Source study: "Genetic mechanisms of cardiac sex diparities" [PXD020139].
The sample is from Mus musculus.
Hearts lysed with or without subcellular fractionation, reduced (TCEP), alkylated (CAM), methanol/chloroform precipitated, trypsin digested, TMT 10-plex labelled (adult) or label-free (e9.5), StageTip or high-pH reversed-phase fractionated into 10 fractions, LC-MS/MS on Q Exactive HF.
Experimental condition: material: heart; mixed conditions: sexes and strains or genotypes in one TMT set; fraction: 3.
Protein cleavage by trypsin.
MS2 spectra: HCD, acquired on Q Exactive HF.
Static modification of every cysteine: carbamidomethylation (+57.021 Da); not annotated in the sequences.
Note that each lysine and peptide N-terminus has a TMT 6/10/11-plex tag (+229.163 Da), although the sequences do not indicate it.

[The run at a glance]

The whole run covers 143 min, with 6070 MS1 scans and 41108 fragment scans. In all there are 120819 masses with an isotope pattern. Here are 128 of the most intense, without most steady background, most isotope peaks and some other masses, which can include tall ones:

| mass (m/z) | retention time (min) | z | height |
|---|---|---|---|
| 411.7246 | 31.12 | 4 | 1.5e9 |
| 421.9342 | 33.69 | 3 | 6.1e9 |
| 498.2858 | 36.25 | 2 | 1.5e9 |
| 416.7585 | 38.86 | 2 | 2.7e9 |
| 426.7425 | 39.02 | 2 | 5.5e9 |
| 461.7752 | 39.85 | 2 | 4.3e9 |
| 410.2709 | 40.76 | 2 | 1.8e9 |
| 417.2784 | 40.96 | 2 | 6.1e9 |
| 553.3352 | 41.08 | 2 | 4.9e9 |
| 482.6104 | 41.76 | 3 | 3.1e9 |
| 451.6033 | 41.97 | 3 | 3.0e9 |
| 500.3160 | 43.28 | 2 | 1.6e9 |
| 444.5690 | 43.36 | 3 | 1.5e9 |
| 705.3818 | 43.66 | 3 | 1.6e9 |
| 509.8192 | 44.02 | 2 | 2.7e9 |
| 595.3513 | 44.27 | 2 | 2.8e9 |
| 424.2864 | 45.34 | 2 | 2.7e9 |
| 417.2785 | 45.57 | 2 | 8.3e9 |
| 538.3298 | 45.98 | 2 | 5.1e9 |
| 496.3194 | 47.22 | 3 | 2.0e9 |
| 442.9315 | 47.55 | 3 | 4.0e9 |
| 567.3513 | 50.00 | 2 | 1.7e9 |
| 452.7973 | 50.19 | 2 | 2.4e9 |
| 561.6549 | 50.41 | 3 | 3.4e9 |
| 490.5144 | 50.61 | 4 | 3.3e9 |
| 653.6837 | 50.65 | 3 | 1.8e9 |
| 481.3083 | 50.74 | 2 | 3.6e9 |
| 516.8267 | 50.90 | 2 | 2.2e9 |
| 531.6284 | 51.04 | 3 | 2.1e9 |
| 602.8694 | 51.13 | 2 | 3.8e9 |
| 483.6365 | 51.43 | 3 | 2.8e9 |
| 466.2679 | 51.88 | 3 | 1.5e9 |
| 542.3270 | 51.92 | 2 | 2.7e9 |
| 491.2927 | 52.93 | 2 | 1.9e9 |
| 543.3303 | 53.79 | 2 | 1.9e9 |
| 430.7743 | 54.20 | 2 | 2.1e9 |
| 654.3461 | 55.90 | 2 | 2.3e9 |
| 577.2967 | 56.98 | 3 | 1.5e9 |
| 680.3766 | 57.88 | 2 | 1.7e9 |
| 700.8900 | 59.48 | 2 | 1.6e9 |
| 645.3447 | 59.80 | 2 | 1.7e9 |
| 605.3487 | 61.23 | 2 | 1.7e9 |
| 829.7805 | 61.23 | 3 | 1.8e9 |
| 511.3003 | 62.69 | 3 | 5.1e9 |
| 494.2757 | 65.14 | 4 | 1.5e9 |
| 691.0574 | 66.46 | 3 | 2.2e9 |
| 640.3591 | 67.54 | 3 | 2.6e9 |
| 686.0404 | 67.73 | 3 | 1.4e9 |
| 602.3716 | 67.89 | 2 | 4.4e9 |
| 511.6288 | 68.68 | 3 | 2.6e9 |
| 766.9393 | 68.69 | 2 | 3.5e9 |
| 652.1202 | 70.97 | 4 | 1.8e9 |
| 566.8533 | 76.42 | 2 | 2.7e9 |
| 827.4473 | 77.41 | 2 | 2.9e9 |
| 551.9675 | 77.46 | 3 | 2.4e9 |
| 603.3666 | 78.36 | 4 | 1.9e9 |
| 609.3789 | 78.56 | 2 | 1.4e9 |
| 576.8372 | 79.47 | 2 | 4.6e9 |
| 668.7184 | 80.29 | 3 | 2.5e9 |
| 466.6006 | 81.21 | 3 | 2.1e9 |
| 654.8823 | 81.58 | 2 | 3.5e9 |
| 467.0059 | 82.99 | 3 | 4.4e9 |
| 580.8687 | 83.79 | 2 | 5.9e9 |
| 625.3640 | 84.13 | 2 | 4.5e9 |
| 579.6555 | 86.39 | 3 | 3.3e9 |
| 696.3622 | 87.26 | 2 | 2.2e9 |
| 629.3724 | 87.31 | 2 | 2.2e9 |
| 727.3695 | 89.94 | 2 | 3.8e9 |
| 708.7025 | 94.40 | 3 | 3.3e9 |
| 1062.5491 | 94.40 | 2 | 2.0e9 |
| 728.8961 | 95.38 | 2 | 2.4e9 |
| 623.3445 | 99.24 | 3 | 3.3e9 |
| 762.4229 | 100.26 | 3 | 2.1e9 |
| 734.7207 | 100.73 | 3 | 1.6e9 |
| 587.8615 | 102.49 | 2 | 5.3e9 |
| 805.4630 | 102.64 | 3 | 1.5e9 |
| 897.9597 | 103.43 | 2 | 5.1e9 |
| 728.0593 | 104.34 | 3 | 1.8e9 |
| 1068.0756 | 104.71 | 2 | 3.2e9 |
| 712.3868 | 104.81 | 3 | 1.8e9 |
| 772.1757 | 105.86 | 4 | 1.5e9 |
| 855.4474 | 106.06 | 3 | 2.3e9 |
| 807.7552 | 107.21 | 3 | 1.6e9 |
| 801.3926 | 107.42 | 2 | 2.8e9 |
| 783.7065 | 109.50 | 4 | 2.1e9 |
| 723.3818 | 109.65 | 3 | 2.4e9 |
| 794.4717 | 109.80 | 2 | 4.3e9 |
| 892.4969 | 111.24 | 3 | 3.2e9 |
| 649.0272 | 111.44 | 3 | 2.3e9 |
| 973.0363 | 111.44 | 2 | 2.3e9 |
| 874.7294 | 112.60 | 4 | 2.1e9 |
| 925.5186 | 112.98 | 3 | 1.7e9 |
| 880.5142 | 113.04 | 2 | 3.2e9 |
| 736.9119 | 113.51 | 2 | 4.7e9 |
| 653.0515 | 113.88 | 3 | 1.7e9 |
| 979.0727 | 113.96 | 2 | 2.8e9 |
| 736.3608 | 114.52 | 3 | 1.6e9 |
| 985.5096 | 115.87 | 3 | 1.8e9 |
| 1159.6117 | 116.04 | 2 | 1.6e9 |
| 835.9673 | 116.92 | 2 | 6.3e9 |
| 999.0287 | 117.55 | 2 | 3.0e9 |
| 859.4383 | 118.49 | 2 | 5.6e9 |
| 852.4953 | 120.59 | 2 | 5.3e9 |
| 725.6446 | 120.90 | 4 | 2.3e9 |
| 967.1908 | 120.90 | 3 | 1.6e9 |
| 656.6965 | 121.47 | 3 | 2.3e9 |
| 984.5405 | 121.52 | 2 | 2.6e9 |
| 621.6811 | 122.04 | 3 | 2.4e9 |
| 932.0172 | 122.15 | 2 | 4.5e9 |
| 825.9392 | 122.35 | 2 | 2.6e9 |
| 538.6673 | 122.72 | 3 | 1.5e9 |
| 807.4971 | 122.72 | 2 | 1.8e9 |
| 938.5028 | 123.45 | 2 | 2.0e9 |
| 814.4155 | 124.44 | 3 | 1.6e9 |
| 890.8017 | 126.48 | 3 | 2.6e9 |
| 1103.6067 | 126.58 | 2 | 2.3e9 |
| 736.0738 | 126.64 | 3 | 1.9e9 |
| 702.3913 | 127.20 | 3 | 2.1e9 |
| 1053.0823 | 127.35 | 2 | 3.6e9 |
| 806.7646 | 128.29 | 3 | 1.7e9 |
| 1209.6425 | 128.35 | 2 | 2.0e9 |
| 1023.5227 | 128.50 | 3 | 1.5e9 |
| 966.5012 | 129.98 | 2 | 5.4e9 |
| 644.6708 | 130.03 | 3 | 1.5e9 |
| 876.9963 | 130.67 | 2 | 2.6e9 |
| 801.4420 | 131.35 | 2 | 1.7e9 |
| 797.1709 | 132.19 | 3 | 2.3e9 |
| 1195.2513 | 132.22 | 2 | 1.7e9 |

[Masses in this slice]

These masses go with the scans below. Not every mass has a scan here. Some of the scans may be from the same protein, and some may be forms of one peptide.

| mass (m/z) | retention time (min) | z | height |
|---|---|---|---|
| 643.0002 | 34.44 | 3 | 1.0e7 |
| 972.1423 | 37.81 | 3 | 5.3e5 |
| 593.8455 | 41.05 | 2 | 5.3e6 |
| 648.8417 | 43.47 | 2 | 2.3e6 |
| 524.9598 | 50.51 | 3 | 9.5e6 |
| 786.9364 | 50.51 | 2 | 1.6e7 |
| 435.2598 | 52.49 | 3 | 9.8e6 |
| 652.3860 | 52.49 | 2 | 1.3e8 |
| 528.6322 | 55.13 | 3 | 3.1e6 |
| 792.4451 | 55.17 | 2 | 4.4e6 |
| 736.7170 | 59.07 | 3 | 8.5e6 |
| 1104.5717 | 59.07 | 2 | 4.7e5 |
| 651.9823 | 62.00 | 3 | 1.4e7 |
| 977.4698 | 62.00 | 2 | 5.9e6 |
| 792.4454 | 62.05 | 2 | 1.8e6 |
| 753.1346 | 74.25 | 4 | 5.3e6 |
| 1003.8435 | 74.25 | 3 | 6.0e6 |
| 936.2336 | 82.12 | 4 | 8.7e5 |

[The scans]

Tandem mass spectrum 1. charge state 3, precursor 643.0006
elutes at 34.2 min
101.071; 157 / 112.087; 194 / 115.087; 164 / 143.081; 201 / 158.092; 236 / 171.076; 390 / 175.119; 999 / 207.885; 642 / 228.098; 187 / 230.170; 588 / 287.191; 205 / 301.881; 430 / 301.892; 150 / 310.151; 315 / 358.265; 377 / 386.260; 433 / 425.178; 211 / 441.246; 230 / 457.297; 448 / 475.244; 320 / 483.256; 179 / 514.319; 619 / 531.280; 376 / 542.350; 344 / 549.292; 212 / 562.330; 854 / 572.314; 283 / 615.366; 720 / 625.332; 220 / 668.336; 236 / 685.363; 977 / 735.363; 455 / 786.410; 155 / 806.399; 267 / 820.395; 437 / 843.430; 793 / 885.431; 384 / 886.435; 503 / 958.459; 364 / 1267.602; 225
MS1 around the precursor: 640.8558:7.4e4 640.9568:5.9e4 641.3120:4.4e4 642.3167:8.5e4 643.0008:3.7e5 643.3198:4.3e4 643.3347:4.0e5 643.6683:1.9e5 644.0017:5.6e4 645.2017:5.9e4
Possible peptides: {"GVAGEP[+15.9949]GRDGTP[+15.9949]GGP[+15.9949]GIR": "more likely than not, 70%", "another sequence or form": "less likely, 30%"}
Identified fragments: R-17 immonium = 112.087, int. P[+15.9949]G-28 = 143.081, y1-17 = 158.092, int. P[+15.9949]G = 171.076, y1 = 175.119, int. P[+15.9949]GG = 228.098, cleaved tag = 230.170, b1 = 287.191, a2 = 358.265, b2 = 386.260, y4-17 = 441.246, b3 = 457.297, b4 = 514.319, y6 = 572.314, y7-17 = 668.336, y7 = 685.363, b14^2 = 735.363, y8 = 786.410, b16^2 = 820.395, y9 = 843.430, y10 = 958.459, y13-17 = 1267.602

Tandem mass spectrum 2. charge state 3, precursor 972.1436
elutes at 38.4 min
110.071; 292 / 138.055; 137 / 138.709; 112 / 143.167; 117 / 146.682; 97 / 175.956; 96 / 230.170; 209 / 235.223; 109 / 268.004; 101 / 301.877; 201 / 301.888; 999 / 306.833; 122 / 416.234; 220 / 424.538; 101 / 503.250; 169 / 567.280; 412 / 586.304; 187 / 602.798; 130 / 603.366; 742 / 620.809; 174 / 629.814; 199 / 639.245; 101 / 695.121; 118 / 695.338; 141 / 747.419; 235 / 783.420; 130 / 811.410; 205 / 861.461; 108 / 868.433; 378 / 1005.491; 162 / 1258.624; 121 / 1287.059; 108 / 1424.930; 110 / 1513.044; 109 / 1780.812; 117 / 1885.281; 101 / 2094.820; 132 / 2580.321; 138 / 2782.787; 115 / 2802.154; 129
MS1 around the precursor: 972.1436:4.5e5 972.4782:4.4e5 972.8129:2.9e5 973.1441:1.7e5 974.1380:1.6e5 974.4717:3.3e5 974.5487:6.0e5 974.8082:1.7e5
Possible peptides: {"GEP[+15.9949]GPQGHAGAQGPP[+15.9949]GP[+15.9949]P[+15.9949]GNNGSP[+15.9949]GGK": "less likely, 35%", "another sequence or form": "more likely than not, 65%"}
Identified fragments: H immonium = 110.071, cleaved tag = 230.170, b2 = 416.234, b8^2 = 503.250, b10^2 = 567.280, b4 = 586.304, b11^2 = 602.798, y4 = 603.366, y11-18^2 = 620.809, y11^2 = 629.814, b13^2 = 695.338, y6 = 747.419, a6 = 783.420, b6 = 811.410, y7 = 861.461, b7 = 868.433, b8 = 1005.491, y11 = 1258.624

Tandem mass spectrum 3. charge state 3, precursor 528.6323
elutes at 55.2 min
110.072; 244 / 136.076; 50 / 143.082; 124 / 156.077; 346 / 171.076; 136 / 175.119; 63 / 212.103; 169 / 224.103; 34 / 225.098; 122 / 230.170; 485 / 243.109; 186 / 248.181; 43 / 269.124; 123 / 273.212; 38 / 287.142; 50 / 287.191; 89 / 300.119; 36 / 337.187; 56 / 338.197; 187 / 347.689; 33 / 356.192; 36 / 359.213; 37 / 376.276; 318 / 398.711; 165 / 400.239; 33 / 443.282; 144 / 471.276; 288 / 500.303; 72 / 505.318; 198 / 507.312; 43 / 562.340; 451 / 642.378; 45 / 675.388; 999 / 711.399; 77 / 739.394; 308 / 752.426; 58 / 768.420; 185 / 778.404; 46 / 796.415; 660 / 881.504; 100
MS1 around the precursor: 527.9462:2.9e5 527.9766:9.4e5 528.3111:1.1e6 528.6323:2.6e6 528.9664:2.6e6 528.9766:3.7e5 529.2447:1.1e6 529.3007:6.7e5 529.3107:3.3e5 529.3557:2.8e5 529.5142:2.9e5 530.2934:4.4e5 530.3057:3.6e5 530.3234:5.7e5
Possible peptides: {"GP[+15.9949]AGPNGIP[+15.9949]GEK": "highly likely, 90%"}
Identified fragments: int. P[+15.9949]G-28 = 143.082, int. P[+15.9949]G = 171.076, int. PN = 212.103, cleaved tag = 230.170, int. GPN = 269.124, b1 = 287.191, int. P[+15.9949]GE = 300.119, y4^2 = 338.197, y1 = 376.276, b2 = 400.239, a3 = 443.282, b3 = 471.276, y2 = 505.318, y3 = 562.340, y4 = 675.388, a6 = 711.399, b6 = 739.394, a7 = 768.420, b7-18 = 778.404, b7 = 796.415

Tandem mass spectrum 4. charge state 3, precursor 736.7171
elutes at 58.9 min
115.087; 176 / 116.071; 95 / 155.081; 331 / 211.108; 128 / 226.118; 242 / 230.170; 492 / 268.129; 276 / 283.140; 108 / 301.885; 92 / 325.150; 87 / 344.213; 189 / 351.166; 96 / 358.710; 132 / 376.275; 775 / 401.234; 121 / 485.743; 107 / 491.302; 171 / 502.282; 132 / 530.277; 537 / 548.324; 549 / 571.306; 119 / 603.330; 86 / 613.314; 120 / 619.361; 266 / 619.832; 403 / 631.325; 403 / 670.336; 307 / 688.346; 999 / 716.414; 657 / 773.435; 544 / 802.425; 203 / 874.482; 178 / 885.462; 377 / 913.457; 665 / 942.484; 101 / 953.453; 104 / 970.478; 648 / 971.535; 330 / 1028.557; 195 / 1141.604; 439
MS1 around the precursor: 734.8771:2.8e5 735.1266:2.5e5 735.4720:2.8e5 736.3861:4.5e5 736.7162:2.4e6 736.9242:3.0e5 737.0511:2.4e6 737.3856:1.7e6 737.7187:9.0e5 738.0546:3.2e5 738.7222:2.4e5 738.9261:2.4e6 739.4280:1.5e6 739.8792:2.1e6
Possible peptides: {"NGETGPQGPP[+15.9949]GPTGPAGDK": "highly likely, 90%"}
Identified fragments: int. GP = 155.081, int. PP[+15.9949] = 211.108, int. PQ = 226.118, cleaved tag = 230.170, int. GPP[+15.9949] = 268.129, int. GPQ = 283.140, int. GPP[+15.9949]G = 325.150, b1 = 344.213, y5^2 = 358.710, y1 = 376.275, b2 = 401.234, y2 = 491.302, a3 = 502.282, b3 = 530.277, y3 = 548.324, y10^2 = 571.306, a4 = 603.330, b4-18 = 613.314, y4 = 619.361, y11^2 = 619.832, b4 = 631.325, b5-18 = 670.336, b5 = 688.346, y5 = 716.414, y6 = 773.435, y7 = 874.482, a7 = 885.462, b7 = 913.457, a8 = 942.484, b8-17 = 953.453, b8 = 970.478, y8 = 971.535, y9 = 1028.557, y10 = 1141.604

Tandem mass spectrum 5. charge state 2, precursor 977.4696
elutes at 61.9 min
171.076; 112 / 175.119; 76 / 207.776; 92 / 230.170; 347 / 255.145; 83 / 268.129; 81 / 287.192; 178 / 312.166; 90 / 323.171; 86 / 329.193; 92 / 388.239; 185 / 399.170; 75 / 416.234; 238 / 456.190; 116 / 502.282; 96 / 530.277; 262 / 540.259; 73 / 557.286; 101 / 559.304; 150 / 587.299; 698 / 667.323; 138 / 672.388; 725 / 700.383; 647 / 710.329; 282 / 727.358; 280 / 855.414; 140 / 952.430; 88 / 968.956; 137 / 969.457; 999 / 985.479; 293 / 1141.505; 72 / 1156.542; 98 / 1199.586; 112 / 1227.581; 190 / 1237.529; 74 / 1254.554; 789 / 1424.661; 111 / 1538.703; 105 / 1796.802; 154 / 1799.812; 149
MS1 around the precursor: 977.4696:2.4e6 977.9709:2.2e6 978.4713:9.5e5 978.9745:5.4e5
Possible peptides: {"GENGLP[+15.9949]GDNGAP[+15.9949]GPMGPR": "more likely than not, 75%", "another sequence or form": "less likely, 25%"}
Identified fragments: int. P[+15.9949]G = 171.076, y1 = 175.119, cleaved tag = 230.170, y2-17 = 255.145, int. P[+15.9949]GP = 268.129, b1 = 287.192, y3-17 = 312.166, y3 = 329.193, a2 = 388.239, int. P[+15.9949]GPM = 399.170, b2 = 416.234, int. P[+15.9949]GPMG = 456.190, a3 = 502.282, b3 = 530.277, y5-17 = 540.259, y5 = 557.286, a4 = 559.304, b4 = 587.299, a5 = 672.388, b5 = 700.383, y7-17 = 710.329, y7 = 727.358, y9 = 855.414, y10-17 = 952.430, precursor-17^2 = 968.956, y10 = 969.457, b8 = 985.479, y12 = 1141.505, b10 = 1156.542, a11 = 1199.586, b11 = 1227.581, y13-17 = 1237.529, y13 = 1254.554, y15 = 1424.661, y16 = 1538.703

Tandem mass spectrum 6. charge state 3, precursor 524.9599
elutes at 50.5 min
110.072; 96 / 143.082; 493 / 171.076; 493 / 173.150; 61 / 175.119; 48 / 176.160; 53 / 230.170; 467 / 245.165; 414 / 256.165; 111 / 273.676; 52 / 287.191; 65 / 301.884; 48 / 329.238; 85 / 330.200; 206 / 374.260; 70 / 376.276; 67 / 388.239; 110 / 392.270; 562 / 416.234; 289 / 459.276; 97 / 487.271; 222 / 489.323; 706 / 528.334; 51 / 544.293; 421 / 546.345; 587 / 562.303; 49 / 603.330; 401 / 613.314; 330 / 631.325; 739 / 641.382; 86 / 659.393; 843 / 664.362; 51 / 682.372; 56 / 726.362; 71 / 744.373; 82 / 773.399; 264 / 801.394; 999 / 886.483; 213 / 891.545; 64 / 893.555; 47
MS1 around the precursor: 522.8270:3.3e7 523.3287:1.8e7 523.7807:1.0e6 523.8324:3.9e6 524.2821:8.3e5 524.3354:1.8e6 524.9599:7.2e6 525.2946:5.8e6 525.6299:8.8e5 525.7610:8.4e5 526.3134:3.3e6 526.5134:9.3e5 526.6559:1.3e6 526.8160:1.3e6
Possible peptides: {"GEAGSP[+15.9949]GIP[+15.9949]GP[+15.9949]K": "highly likely, 90%"}
Identified fragments: int. P[+15.9949]G-28 = 143.082, int. P[+15.9949]G = 171.076, cleaved tag = 230.170, y2^2 = 245.165, y3^2 = 273.676, b1 = 287.191, y4^2 = 330.200, y1 = 376.276, a2 = 388.239, b2 = 416.234, a3 = 459.276, b3 = 487.271, y2 = 489.323, y3-18 = 528.334, b4 = 544.293, y3 = 546.345, a5 = 603.330, b5-18 = 613.314, b5 = 631.325, y4-18 = 641.382, y4 = 659.393, b6-18 = 726.362, b6 = 744.373, a7 = 773.399, b7 = 801.394

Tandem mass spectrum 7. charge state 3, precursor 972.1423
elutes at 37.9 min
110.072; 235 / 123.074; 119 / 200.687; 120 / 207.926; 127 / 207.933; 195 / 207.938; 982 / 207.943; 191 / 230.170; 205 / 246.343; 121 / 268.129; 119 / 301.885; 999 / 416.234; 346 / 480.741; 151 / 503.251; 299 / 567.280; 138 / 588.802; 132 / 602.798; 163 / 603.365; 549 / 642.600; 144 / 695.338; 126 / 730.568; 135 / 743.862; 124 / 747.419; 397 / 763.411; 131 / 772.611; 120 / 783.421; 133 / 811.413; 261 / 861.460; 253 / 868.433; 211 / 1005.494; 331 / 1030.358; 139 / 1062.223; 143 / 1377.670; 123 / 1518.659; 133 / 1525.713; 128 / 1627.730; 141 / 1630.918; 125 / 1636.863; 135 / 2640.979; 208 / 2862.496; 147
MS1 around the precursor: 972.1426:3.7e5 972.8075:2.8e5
Possible peptides: {"GEP[+15.9949]GPQGHAGAQGPP[+15.9949]GP[+15.9949]P[+15.9949]GNNGSP[+15.9949]GGK": "less likely, 35%", "another sequence or form": "more likely than not, 65%"}
Identified fragments: H immonium = 110.072, cleaved tag = 230.170, int. P[+15.9949]GP = 268.129, b2 = 416.234, b8^2 = 503.251, b10^2 = 567.280, b11^2 = 602.798, y4 = 603.365, b13^2 = 695.338, b14^2 = 743.862, y6 = 747.419, a6 = 783.421, b6 = 811.413, y7 = 861.460, b7 = 868.433, b8 = 1005.494

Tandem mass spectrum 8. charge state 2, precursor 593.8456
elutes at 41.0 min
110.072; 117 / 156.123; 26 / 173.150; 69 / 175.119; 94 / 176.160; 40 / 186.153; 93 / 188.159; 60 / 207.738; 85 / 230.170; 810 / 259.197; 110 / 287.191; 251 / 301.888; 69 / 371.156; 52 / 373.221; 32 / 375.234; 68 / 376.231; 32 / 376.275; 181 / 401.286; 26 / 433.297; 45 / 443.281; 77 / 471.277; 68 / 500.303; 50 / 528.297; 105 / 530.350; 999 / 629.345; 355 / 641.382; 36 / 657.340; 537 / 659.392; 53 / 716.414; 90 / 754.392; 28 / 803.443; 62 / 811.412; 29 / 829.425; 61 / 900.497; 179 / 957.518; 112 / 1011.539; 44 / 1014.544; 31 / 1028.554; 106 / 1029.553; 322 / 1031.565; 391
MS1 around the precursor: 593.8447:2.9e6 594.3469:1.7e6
Possible peptides: {"GPSGEPGK": "almost certain, 99%"}
Identified fragments: cleaved tag = 230.170, a1 = 259.197, b1 = 287.191, int. PSGE = 371.156, y1 = 376.275, y2 = 433.297, a3 = 443.281, b3 = 471.277, a4 = 500.303, b4 = 528.297, y3 = 530.350, a5 = 629.345, y4-18 = 641.382, b5 = 657.340, y4 = 659.392, y5 = 716.414, b6 = 754.392, y6 = 803.443, b7 = 811.412, y7 = 900.497

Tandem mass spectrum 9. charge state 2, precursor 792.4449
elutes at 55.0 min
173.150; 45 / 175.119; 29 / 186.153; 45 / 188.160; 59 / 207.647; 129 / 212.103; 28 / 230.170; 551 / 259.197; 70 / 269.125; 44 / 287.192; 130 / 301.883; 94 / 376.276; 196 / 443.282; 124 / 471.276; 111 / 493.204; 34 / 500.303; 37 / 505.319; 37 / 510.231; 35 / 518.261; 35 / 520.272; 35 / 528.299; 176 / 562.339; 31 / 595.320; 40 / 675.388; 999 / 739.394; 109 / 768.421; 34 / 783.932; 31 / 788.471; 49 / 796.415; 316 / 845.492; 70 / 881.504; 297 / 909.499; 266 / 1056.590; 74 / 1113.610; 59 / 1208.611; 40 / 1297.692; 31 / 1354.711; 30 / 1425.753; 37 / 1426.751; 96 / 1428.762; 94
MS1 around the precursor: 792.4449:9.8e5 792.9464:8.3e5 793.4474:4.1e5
Same neutral mass as scan 3, in a different charge state and at about the same time. Recurring here: scan 3's b1, b3, b6, b7, y1, y2, y3 and y4.
Possible peptides: {"GP[+15.9949]AGPNGIP[+15.9949]GEK": "more likely than not, 75%", "another sequence or form": "less likely, 25%"}
Identified fragments: int. PN = 212.103, cleaved tag = 230.170, a1 = 259.197, int. GPN = 269.125, b1 = 287.192, y1 = 376.276, a3 = 443.282, b3 = 471.276, a4 = 500.303, y2 = 505.319, int. P[+15.9949]AGPNG = 510.231, b4 = 528.299, y3 = 562.339, y4 = 675.388, b6 = 739.394, a7 = 768.421, precursor-17^2 = 783.932, y5 = 788.471, b7 = 796.415, y6 = 845.492, a8 = 881.504, b8 = 909.499, y8 = 1056.590, y9 = 1113.610, b11 = 1208.611, y11 = 1297.692

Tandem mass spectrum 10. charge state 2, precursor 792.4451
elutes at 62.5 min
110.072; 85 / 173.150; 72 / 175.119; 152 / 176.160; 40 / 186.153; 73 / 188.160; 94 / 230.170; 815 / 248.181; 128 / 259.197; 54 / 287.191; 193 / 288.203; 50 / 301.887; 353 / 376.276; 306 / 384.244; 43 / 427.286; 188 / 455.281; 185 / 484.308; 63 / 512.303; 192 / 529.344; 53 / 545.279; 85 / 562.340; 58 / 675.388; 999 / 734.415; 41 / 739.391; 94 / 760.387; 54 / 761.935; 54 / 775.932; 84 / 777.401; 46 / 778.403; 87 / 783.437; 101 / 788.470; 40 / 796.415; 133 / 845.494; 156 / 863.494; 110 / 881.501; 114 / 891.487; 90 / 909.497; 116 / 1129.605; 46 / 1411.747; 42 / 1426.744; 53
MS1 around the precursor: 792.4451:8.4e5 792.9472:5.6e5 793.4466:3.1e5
Same neutral mass as scan 3, in a different charge state, but 7 min later. A modification may sit on another residue here, which would move the fragments between the two sites. The peaks in common include scan 3's b1, b6, b7, y1, y3 and y4.
Possible peptides: {"GPAGP[+15.9949]NGIP[+15.9949]GEK": "more likely than not, 75%", "another sequence or form": "less likely, 25%"}
Identified fragments: cleaved tag = 230.170, a1 = 259.197, b1 = 287.191, y1 = 376.276, b2 = 384.244, a3 = 427.286, b3 = 455.281, a4 = 484.308, b4 = 512.303, y3 = 562.340, y4 = 675.388, b6 = 739.391, b7-18 = 778.403, precursor-18^2 = 783.437, y5 = 788.470, b7 = 796.415, y6 = 845.494, a8 = 881.501, b8-18 = 891.487, b8 = 909.497, y9 = 1129.605

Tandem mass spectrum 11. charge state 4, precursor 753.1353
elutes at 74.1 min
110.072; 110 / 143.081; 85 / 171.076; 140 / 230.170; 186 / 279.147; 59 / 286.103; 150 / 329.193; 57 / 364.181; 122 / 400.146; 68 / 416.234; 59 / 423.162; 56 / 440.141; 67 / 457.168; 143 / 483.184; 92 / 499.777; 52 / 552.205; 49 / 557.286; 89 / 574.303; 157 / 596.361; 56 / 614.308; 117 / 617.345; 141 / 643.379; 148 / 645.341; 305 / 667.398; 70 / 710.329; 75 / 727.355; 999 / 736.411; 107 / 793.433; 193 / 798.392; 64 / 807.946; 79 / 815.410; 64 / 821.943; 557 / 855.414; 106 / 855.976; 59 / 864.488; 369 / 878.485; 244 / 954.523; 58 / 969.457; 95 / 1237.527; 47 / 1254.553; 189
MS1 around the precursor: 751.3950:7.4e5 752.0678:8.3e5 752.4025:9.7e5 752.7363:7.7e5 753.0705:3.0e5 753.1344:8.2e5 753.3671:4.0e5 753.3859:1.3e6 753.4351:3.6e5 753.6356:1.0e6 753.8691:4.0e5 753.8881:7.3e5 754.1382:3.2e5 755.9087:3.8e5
Possible peptides: {"GETGAP[+15.9949]GLKGENGLP[+15.9949]GDNGAP[+15.9949]GPMGPR": "more likely than not, 75%", "another sequence or form": "less likely, 25%"}
Identified fragments: int. P[+15.9949]G-28 = 143.081, int. P[+15.9949]G = 171.076, cleaved tag = 230.170, y5^2 = 279.147, int. P[+15.9949]GD = 286.103, y3 = 329.193, y7^2 = 364.181, int. P[+15.9949]GDN = 400.146, b2 = 416.234, int. P[+15.9949]GDNG = 457.168, y5 = 557.286, b4 = 574.303, y6 = 614.308, a5 = 617.345, b9^2 = 643.379, b5 = 645.341, y7-17 = 710.329, y7 = 727.355, b11^2 = 736.411, b12^2 = 793.433, y8 = 798.392, b7 = 815.410, b13^2 = 821.943, y9 = 855.414, b14^2 = 878.485, b16-18^2 = 954.523, y10 = 969.457, y13-17 = 1237.527, y13 = 1254.553

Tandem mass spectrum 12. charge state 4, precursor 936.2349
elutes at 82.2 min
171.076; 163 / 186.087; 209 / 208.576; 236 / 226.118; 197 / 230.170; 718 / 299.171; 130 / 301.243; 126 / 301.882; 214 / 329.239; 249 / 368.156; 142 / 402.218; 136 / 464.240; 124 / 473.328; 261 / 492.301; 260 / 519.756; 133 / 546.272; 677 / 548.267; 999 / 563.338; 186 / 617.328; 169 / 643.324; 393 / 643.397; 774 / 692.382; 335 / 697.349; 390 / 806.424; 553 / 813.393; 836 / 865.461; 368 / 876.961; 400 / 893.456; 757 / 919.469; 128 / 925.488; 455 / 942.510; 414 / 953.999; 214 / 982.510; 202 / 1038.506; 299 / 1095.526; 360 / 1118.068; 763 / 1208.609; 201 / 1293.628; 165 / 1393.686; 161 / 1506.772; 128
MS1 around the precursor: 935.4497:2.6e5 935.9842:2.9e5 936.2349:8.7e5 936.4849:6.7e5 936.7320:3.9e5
Possible peptides: {"GDSGPP[+15.9949]GPQGLQGIPGTGGPP[+15.9949]GENGKP[+15.9949]GEP[+15.9949]GPK": "less likely, 20%", "GDSGPP[+15.9949]GPQGLQGIP[+15.9949]GTGGPPGENGKP[+15.9949]GEP[+15.9949]GPK": "less likely, 20%", "another sequence or form": "about even, 60%"}
Positional isomers that this scan does not fully resolve.
Identified fragments (first sequence): int. P[+15.9949]G = 171.076, int. QG = 186.087, int. PQ = 226.118, cleaved tag = 230.170, int. QGL = 299.171, b2 = 402.218, y2 = 473.328, b4 = 546.272, b5 = 643.324, y4 = 643.397, b7 = 813.393, y13-17^2 = 876.961, y7-17 = 925.488, y7 = 942.510, y15-17^2 = 953.999, y16-17^2 = 982.510, b9 = 1038.506, b10 = 1095.526, b11 = 1208.609, b13 = 1393.686, b14 = 1506.772

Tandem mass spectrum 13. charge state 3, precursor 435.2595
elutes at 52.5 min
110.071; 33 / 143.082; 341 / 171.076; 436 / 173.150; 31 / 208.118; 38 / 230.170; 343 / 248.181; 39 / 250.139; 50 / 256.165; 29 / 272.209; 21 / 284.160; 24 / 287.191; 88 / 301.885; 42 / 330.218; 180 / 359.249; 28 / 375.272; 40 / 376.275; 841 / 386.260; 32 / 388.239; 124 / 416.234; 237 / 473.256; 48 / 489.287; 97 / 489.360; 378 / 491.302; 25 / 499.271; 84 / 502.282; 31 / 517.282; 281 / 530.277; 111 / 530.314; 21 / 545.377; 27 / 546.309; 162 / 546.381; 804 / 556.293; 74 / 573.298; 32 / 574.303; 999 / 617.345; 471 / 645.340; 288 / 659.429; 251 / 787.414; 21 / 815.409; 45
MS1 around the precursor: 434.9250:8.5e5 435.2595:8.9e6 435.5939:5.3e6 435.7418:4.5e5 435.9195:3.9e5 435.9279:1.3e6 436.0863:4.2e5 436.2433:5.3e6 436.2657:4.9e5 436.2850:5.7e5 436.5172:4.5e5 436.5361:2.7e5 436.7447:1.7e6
Possible peptides: {"GETGAP[+15.9949]GLK": "highly likely, 90%"}
Identified fragments: int. P[+15.9949]G-28 = 143.082, int. P[+15.9949]G = 171.076, cleaved tag = 230.170, int. P[+15.9949]GL = 284.160, b1 = 287.191, y4^2 = 330.218, y1-17 = 359.249, y1 = 376.275, a2 = 388.239, b2 = 416.234, a3 = 489.287, y2 = 489.360, b3-18 = 499.271, b3 = 517.282, a4 = 546.309, y3 = 546.381, b4-18 = 556.293, b4 = 574.303, a5 = 617.345, b5 = 645.340, y4 = 659.429, a7 = 787.414, b7 = 815.409

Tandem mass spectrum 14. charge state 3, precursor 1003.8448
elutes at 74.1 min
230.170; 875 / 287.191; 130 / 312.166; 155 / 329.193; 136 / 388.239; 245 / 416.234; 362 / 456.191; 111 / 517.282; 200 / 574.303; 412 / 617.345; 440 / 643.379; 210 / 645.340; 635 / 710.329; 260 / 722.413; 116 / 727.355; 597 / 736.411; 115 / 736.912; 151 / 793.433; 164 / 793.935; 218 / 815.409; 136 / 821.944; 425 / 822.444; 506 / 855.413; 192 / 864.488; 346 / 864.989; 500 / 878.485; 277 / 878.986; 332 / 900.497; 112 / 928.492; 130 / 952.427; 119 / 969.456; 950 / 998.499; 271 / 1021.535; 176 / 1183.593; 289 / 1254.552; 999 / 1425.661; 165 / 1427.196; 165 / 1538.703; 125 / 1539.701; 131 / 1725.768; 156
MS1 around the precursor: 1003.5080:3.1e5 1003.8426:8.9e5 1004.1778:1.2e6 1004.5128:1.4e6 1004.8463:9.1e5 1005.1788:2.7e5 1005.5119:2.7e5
Against scan 13, the neutral mass is about 1705.76 Da heavier. The peaks in common include scan 13's b1, b2, b3, b4, b5 and b7.
Possible peptides: {"GETGAP[+15.9949]GLKGENGLP[+15.9949]GDNGAP[+15.9949]GPMGPR": "more likely than not, 65%", "another sequence or form": "less likely, 35%"}
Identified fragments: cleaved tag = 230.170, b1 = 287.191, y3-17 = 312.166, y3 = 329.193, a2 = 388.239, b2 = 416.234, int. P[+15.9949]GPMG = 456.191, b3 = 517.282, b4 = 574.303, a5 = 617.345, b9^2 = 643.379, b5 = 645.340, y7-17 = 710.329, y7 = 727.355, b11^2 = 736.411, b11^2 13C = 736.912, b12^2 = 793.433, b12^2 13C = 793.935, b7 = 815.409, b13^2 = 821.944, b13^2 13C = 822.444, y9 = 855.413, b14^2 = 878.485, b14^2 13C = 878.986, a8 = 900.497, b8 = 928.492, y10-17 = 952.427, y10 = 969.456, y13 = 1254.552, y16 = 1538.703, y16 13C = 1539.701

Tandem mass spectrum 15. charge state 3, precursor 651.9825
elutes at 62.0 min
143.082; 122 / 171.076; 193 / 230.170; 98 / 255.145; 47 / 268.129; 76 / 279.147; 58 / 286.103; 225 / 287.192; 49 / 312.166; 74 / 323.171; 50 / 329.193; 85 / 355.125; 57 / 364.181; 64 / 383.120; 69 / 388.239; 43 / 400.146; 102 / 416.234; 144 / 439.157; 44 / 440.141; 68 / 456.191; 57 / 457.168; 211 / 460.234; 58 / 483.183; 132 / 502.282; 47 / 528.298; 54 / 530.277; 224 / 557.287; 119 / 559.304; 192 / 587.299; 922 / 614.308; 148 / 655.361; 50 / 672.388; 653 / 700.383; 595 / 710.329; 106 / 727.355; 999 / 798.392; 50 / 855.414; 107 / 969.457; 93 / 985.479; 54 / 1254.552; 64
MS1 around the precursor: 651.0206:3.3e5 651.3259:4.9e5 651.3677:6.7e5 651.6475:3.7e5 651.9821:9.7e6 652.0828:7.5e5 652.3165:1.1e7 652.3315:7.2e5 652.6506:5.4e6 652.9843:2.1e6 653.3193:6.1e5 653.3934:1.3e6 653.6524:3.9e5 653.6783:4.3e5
Possible peptides: {"GENGLP[+15.9949]GDNGAP[+15.9949]GPMGPR": "more likely than not, 70%", "another sequence or form": "less likely, 30%"}
Identified fragments: int. P[+15.9949]G-28 = 143.082, int. P[+15.9949]G = 171.076, cleaved tag = 230.170, y2-17 = 255.145, int. P[+15.9949]GP = 268.129, y5^2 = 279.147, int. P[+15.9949]GD = 286.103, b1 = 287.192, y3-17 = 312.166, y3 = 329.193, y7^2 = 364.181, a2 = 388.239, int. P[+15.9949]GDN = 400.146, b2 = 416.234, int. P[+15.9949]GPMG = 456.191, int. P[+15.9949]GDNG = 457.168, y4 = 460.234, a3 = 502.282, b3 = 530.277, y5 = 557.287, a4 = 559.304, b4 = 587.299, y6 = 614.308, a5 = 672.388, b5 = 700.383, y7-17 = 710.329, y7 = 727.355, y8 = 798.392, y9 = 855.414, y10 = 969.457, b8 = 985.479, y13 = 1254.552

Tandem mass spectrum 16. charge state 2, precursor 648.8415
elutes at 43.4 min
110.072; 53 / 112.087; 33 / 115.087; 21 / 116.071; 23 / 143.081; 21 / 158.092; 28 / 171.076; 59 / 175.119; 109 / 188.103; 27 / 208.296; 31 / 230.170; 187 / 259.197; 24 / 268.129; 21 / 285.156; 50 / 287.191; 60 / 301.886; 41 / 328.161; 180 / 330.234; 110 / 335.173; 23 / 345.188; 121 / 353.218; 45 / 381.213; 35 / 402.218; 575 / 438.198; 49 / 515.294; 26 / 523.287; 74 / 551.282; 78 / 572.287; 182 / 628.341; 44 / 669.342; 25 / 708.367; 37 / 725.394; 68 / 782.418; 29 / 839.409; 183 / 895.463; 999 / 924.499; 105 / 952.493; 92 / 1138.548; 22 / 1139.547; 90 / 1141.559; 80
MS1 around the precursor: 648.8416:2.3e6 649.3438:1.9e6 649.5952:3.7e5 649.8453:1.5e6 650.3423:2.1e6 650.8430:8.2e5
Possible peptides: {"GDP[+15.9949]GPP[+15.9949]GIP[+15.9949]GR": "more likely than not, 75%", "another sequence or form": "less likely, 25%"}
Identified fragments: R-17 immonium = 112.087, int. P[+15.9949]G-28 = 143.081, y1-17 = 158.092, int. P[+15.9949]G = 171.076, y1 = 175.119, cleaved tag = 230.170, a1 = 259.197, int. P[+15.9949]GP = 268.129, b1 = 287.191, y3-17 = 328.161, y3 = 345.188, int. PP[+15.9949]GI = 381.213, b2 = 402.218, int. P[+15.9949]GPP[+15.9949]G = 438.198, y5 = 515.294, int. P[+15.9949]GPP[+15.9949]GI = 551.282, b4 = 572.287, y6 = 628.341, b5 = 669.342, y7-17 = 708.367, y7 = 725.394, y8 = 782.418, b7 = 839.409, y9 = 895.463, a8 = 924.499, b8 = 952.493

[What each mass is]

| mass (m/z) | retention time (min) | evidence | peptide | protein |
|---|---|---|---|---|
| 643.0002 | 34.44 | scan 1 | GVAGEP[+15.9949]GRDGTP[+15.9949]GGP[+15.9949]GIR (uncertain) | Col3a1, if the peptide is right |
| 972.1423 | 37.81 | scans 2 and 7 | GEP[+15.9949]GPQGHAGAQGPP[+15.9949]GP[+15.9949]P[+15.9949]GNNGSP[+15.9949]GGK (only a guess) | Col3a1, if the peptide is right |
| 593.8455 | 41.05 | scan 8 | GPSGEPGK | Col3a1 (or a close relative) |
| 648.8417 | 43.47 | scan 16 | GDP[+15.9949]GPP[+15.9949]GIP[+15.9949]GR (uncertain) | Col3a1, if the peptide is right |
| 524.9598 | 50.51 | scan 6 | GEAGSP[+15.9949]GIP[+15.9949]GP[+15.9949]K | Col3a1 |
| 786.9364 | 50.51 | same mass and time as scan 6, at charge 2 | GEAGSP[+15.9949]GIP[+15.9949]GP[+15.9949]K | Col3a1 |
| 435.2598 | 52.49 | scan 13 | GETGAP[+15.9949]GLK | Col3a1 |
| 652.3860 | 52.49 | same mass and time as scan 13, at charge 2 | GETGAP[+15.9949]GLK | Col3a1 |
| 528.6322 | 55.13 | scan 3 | GP[+15.9949]AGPNGIP[+15.9949]GEK | Col3a1 |
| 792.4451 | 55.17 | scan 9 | GP[+15.9949]AGPNGIP[+15.9949]GEK (uncertain) | Col3a1, if the peptide is right |
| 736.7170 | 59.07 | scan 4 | NGETGPQGPP[+15.9949]GPTGPAGDK | Col3a1 |
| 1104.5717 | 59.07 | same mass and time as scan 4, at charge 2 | NGETGPQGPP[+15.9949]GPTGPAGDK | Col3a1 |
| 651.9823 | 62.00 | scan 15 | GENGLP[+15.9949]GDNGAP[+15.9949]GPMGPR (uncertain) | Col3a1, if the peptide is right |
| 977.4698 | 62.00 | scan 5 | GENGLP[+15.9949]GDNGAP[+15.9949]GPMGPR (uncertain) | Col3a1, if the peptide is right |
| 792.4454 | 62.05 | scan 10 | GPAGP[+15.9949]NGIP[+15.9949]GEK (uncertain) | Col3a1, if the peptide is right |
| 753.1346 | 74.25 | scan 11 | GETGAP[+15.9949]GLKGENGLP[+15.9949]GDNGAP[+15.9949]GPMGPR (uncertain) | Col3a1, if the peptide is right |
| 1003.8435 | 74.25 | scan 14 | GETGAP[+15.9949]GLKGENGLP[+15.9949]GDNGAP[+15.9949]GPMGPR (uncertain) | Col3a1, if the peptide is right |
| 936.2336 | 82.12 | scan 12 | GDSGPP[+15.9949]GPQGLQGIPGTGGPP[+15.9949]GENGKP[+15.9949]GEP[+15.9949]GPK (only a guess) | Col3a1, if the peptide is right |

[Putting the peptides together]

- Scans 3, 4, 6, 8 and 13: 5 peptides of Collagen alpha-1(III) chain (Col3a1, P08121). These scans cover residues 275-283, 428-435, 449-460, 491-502 and 610-628 of its 1464 residues. 1 of the peptides could also come from a close relative. Scans 1, 2, 5, 7, 9, 10, 11, 12, 14, 15 and 16 may belong here too.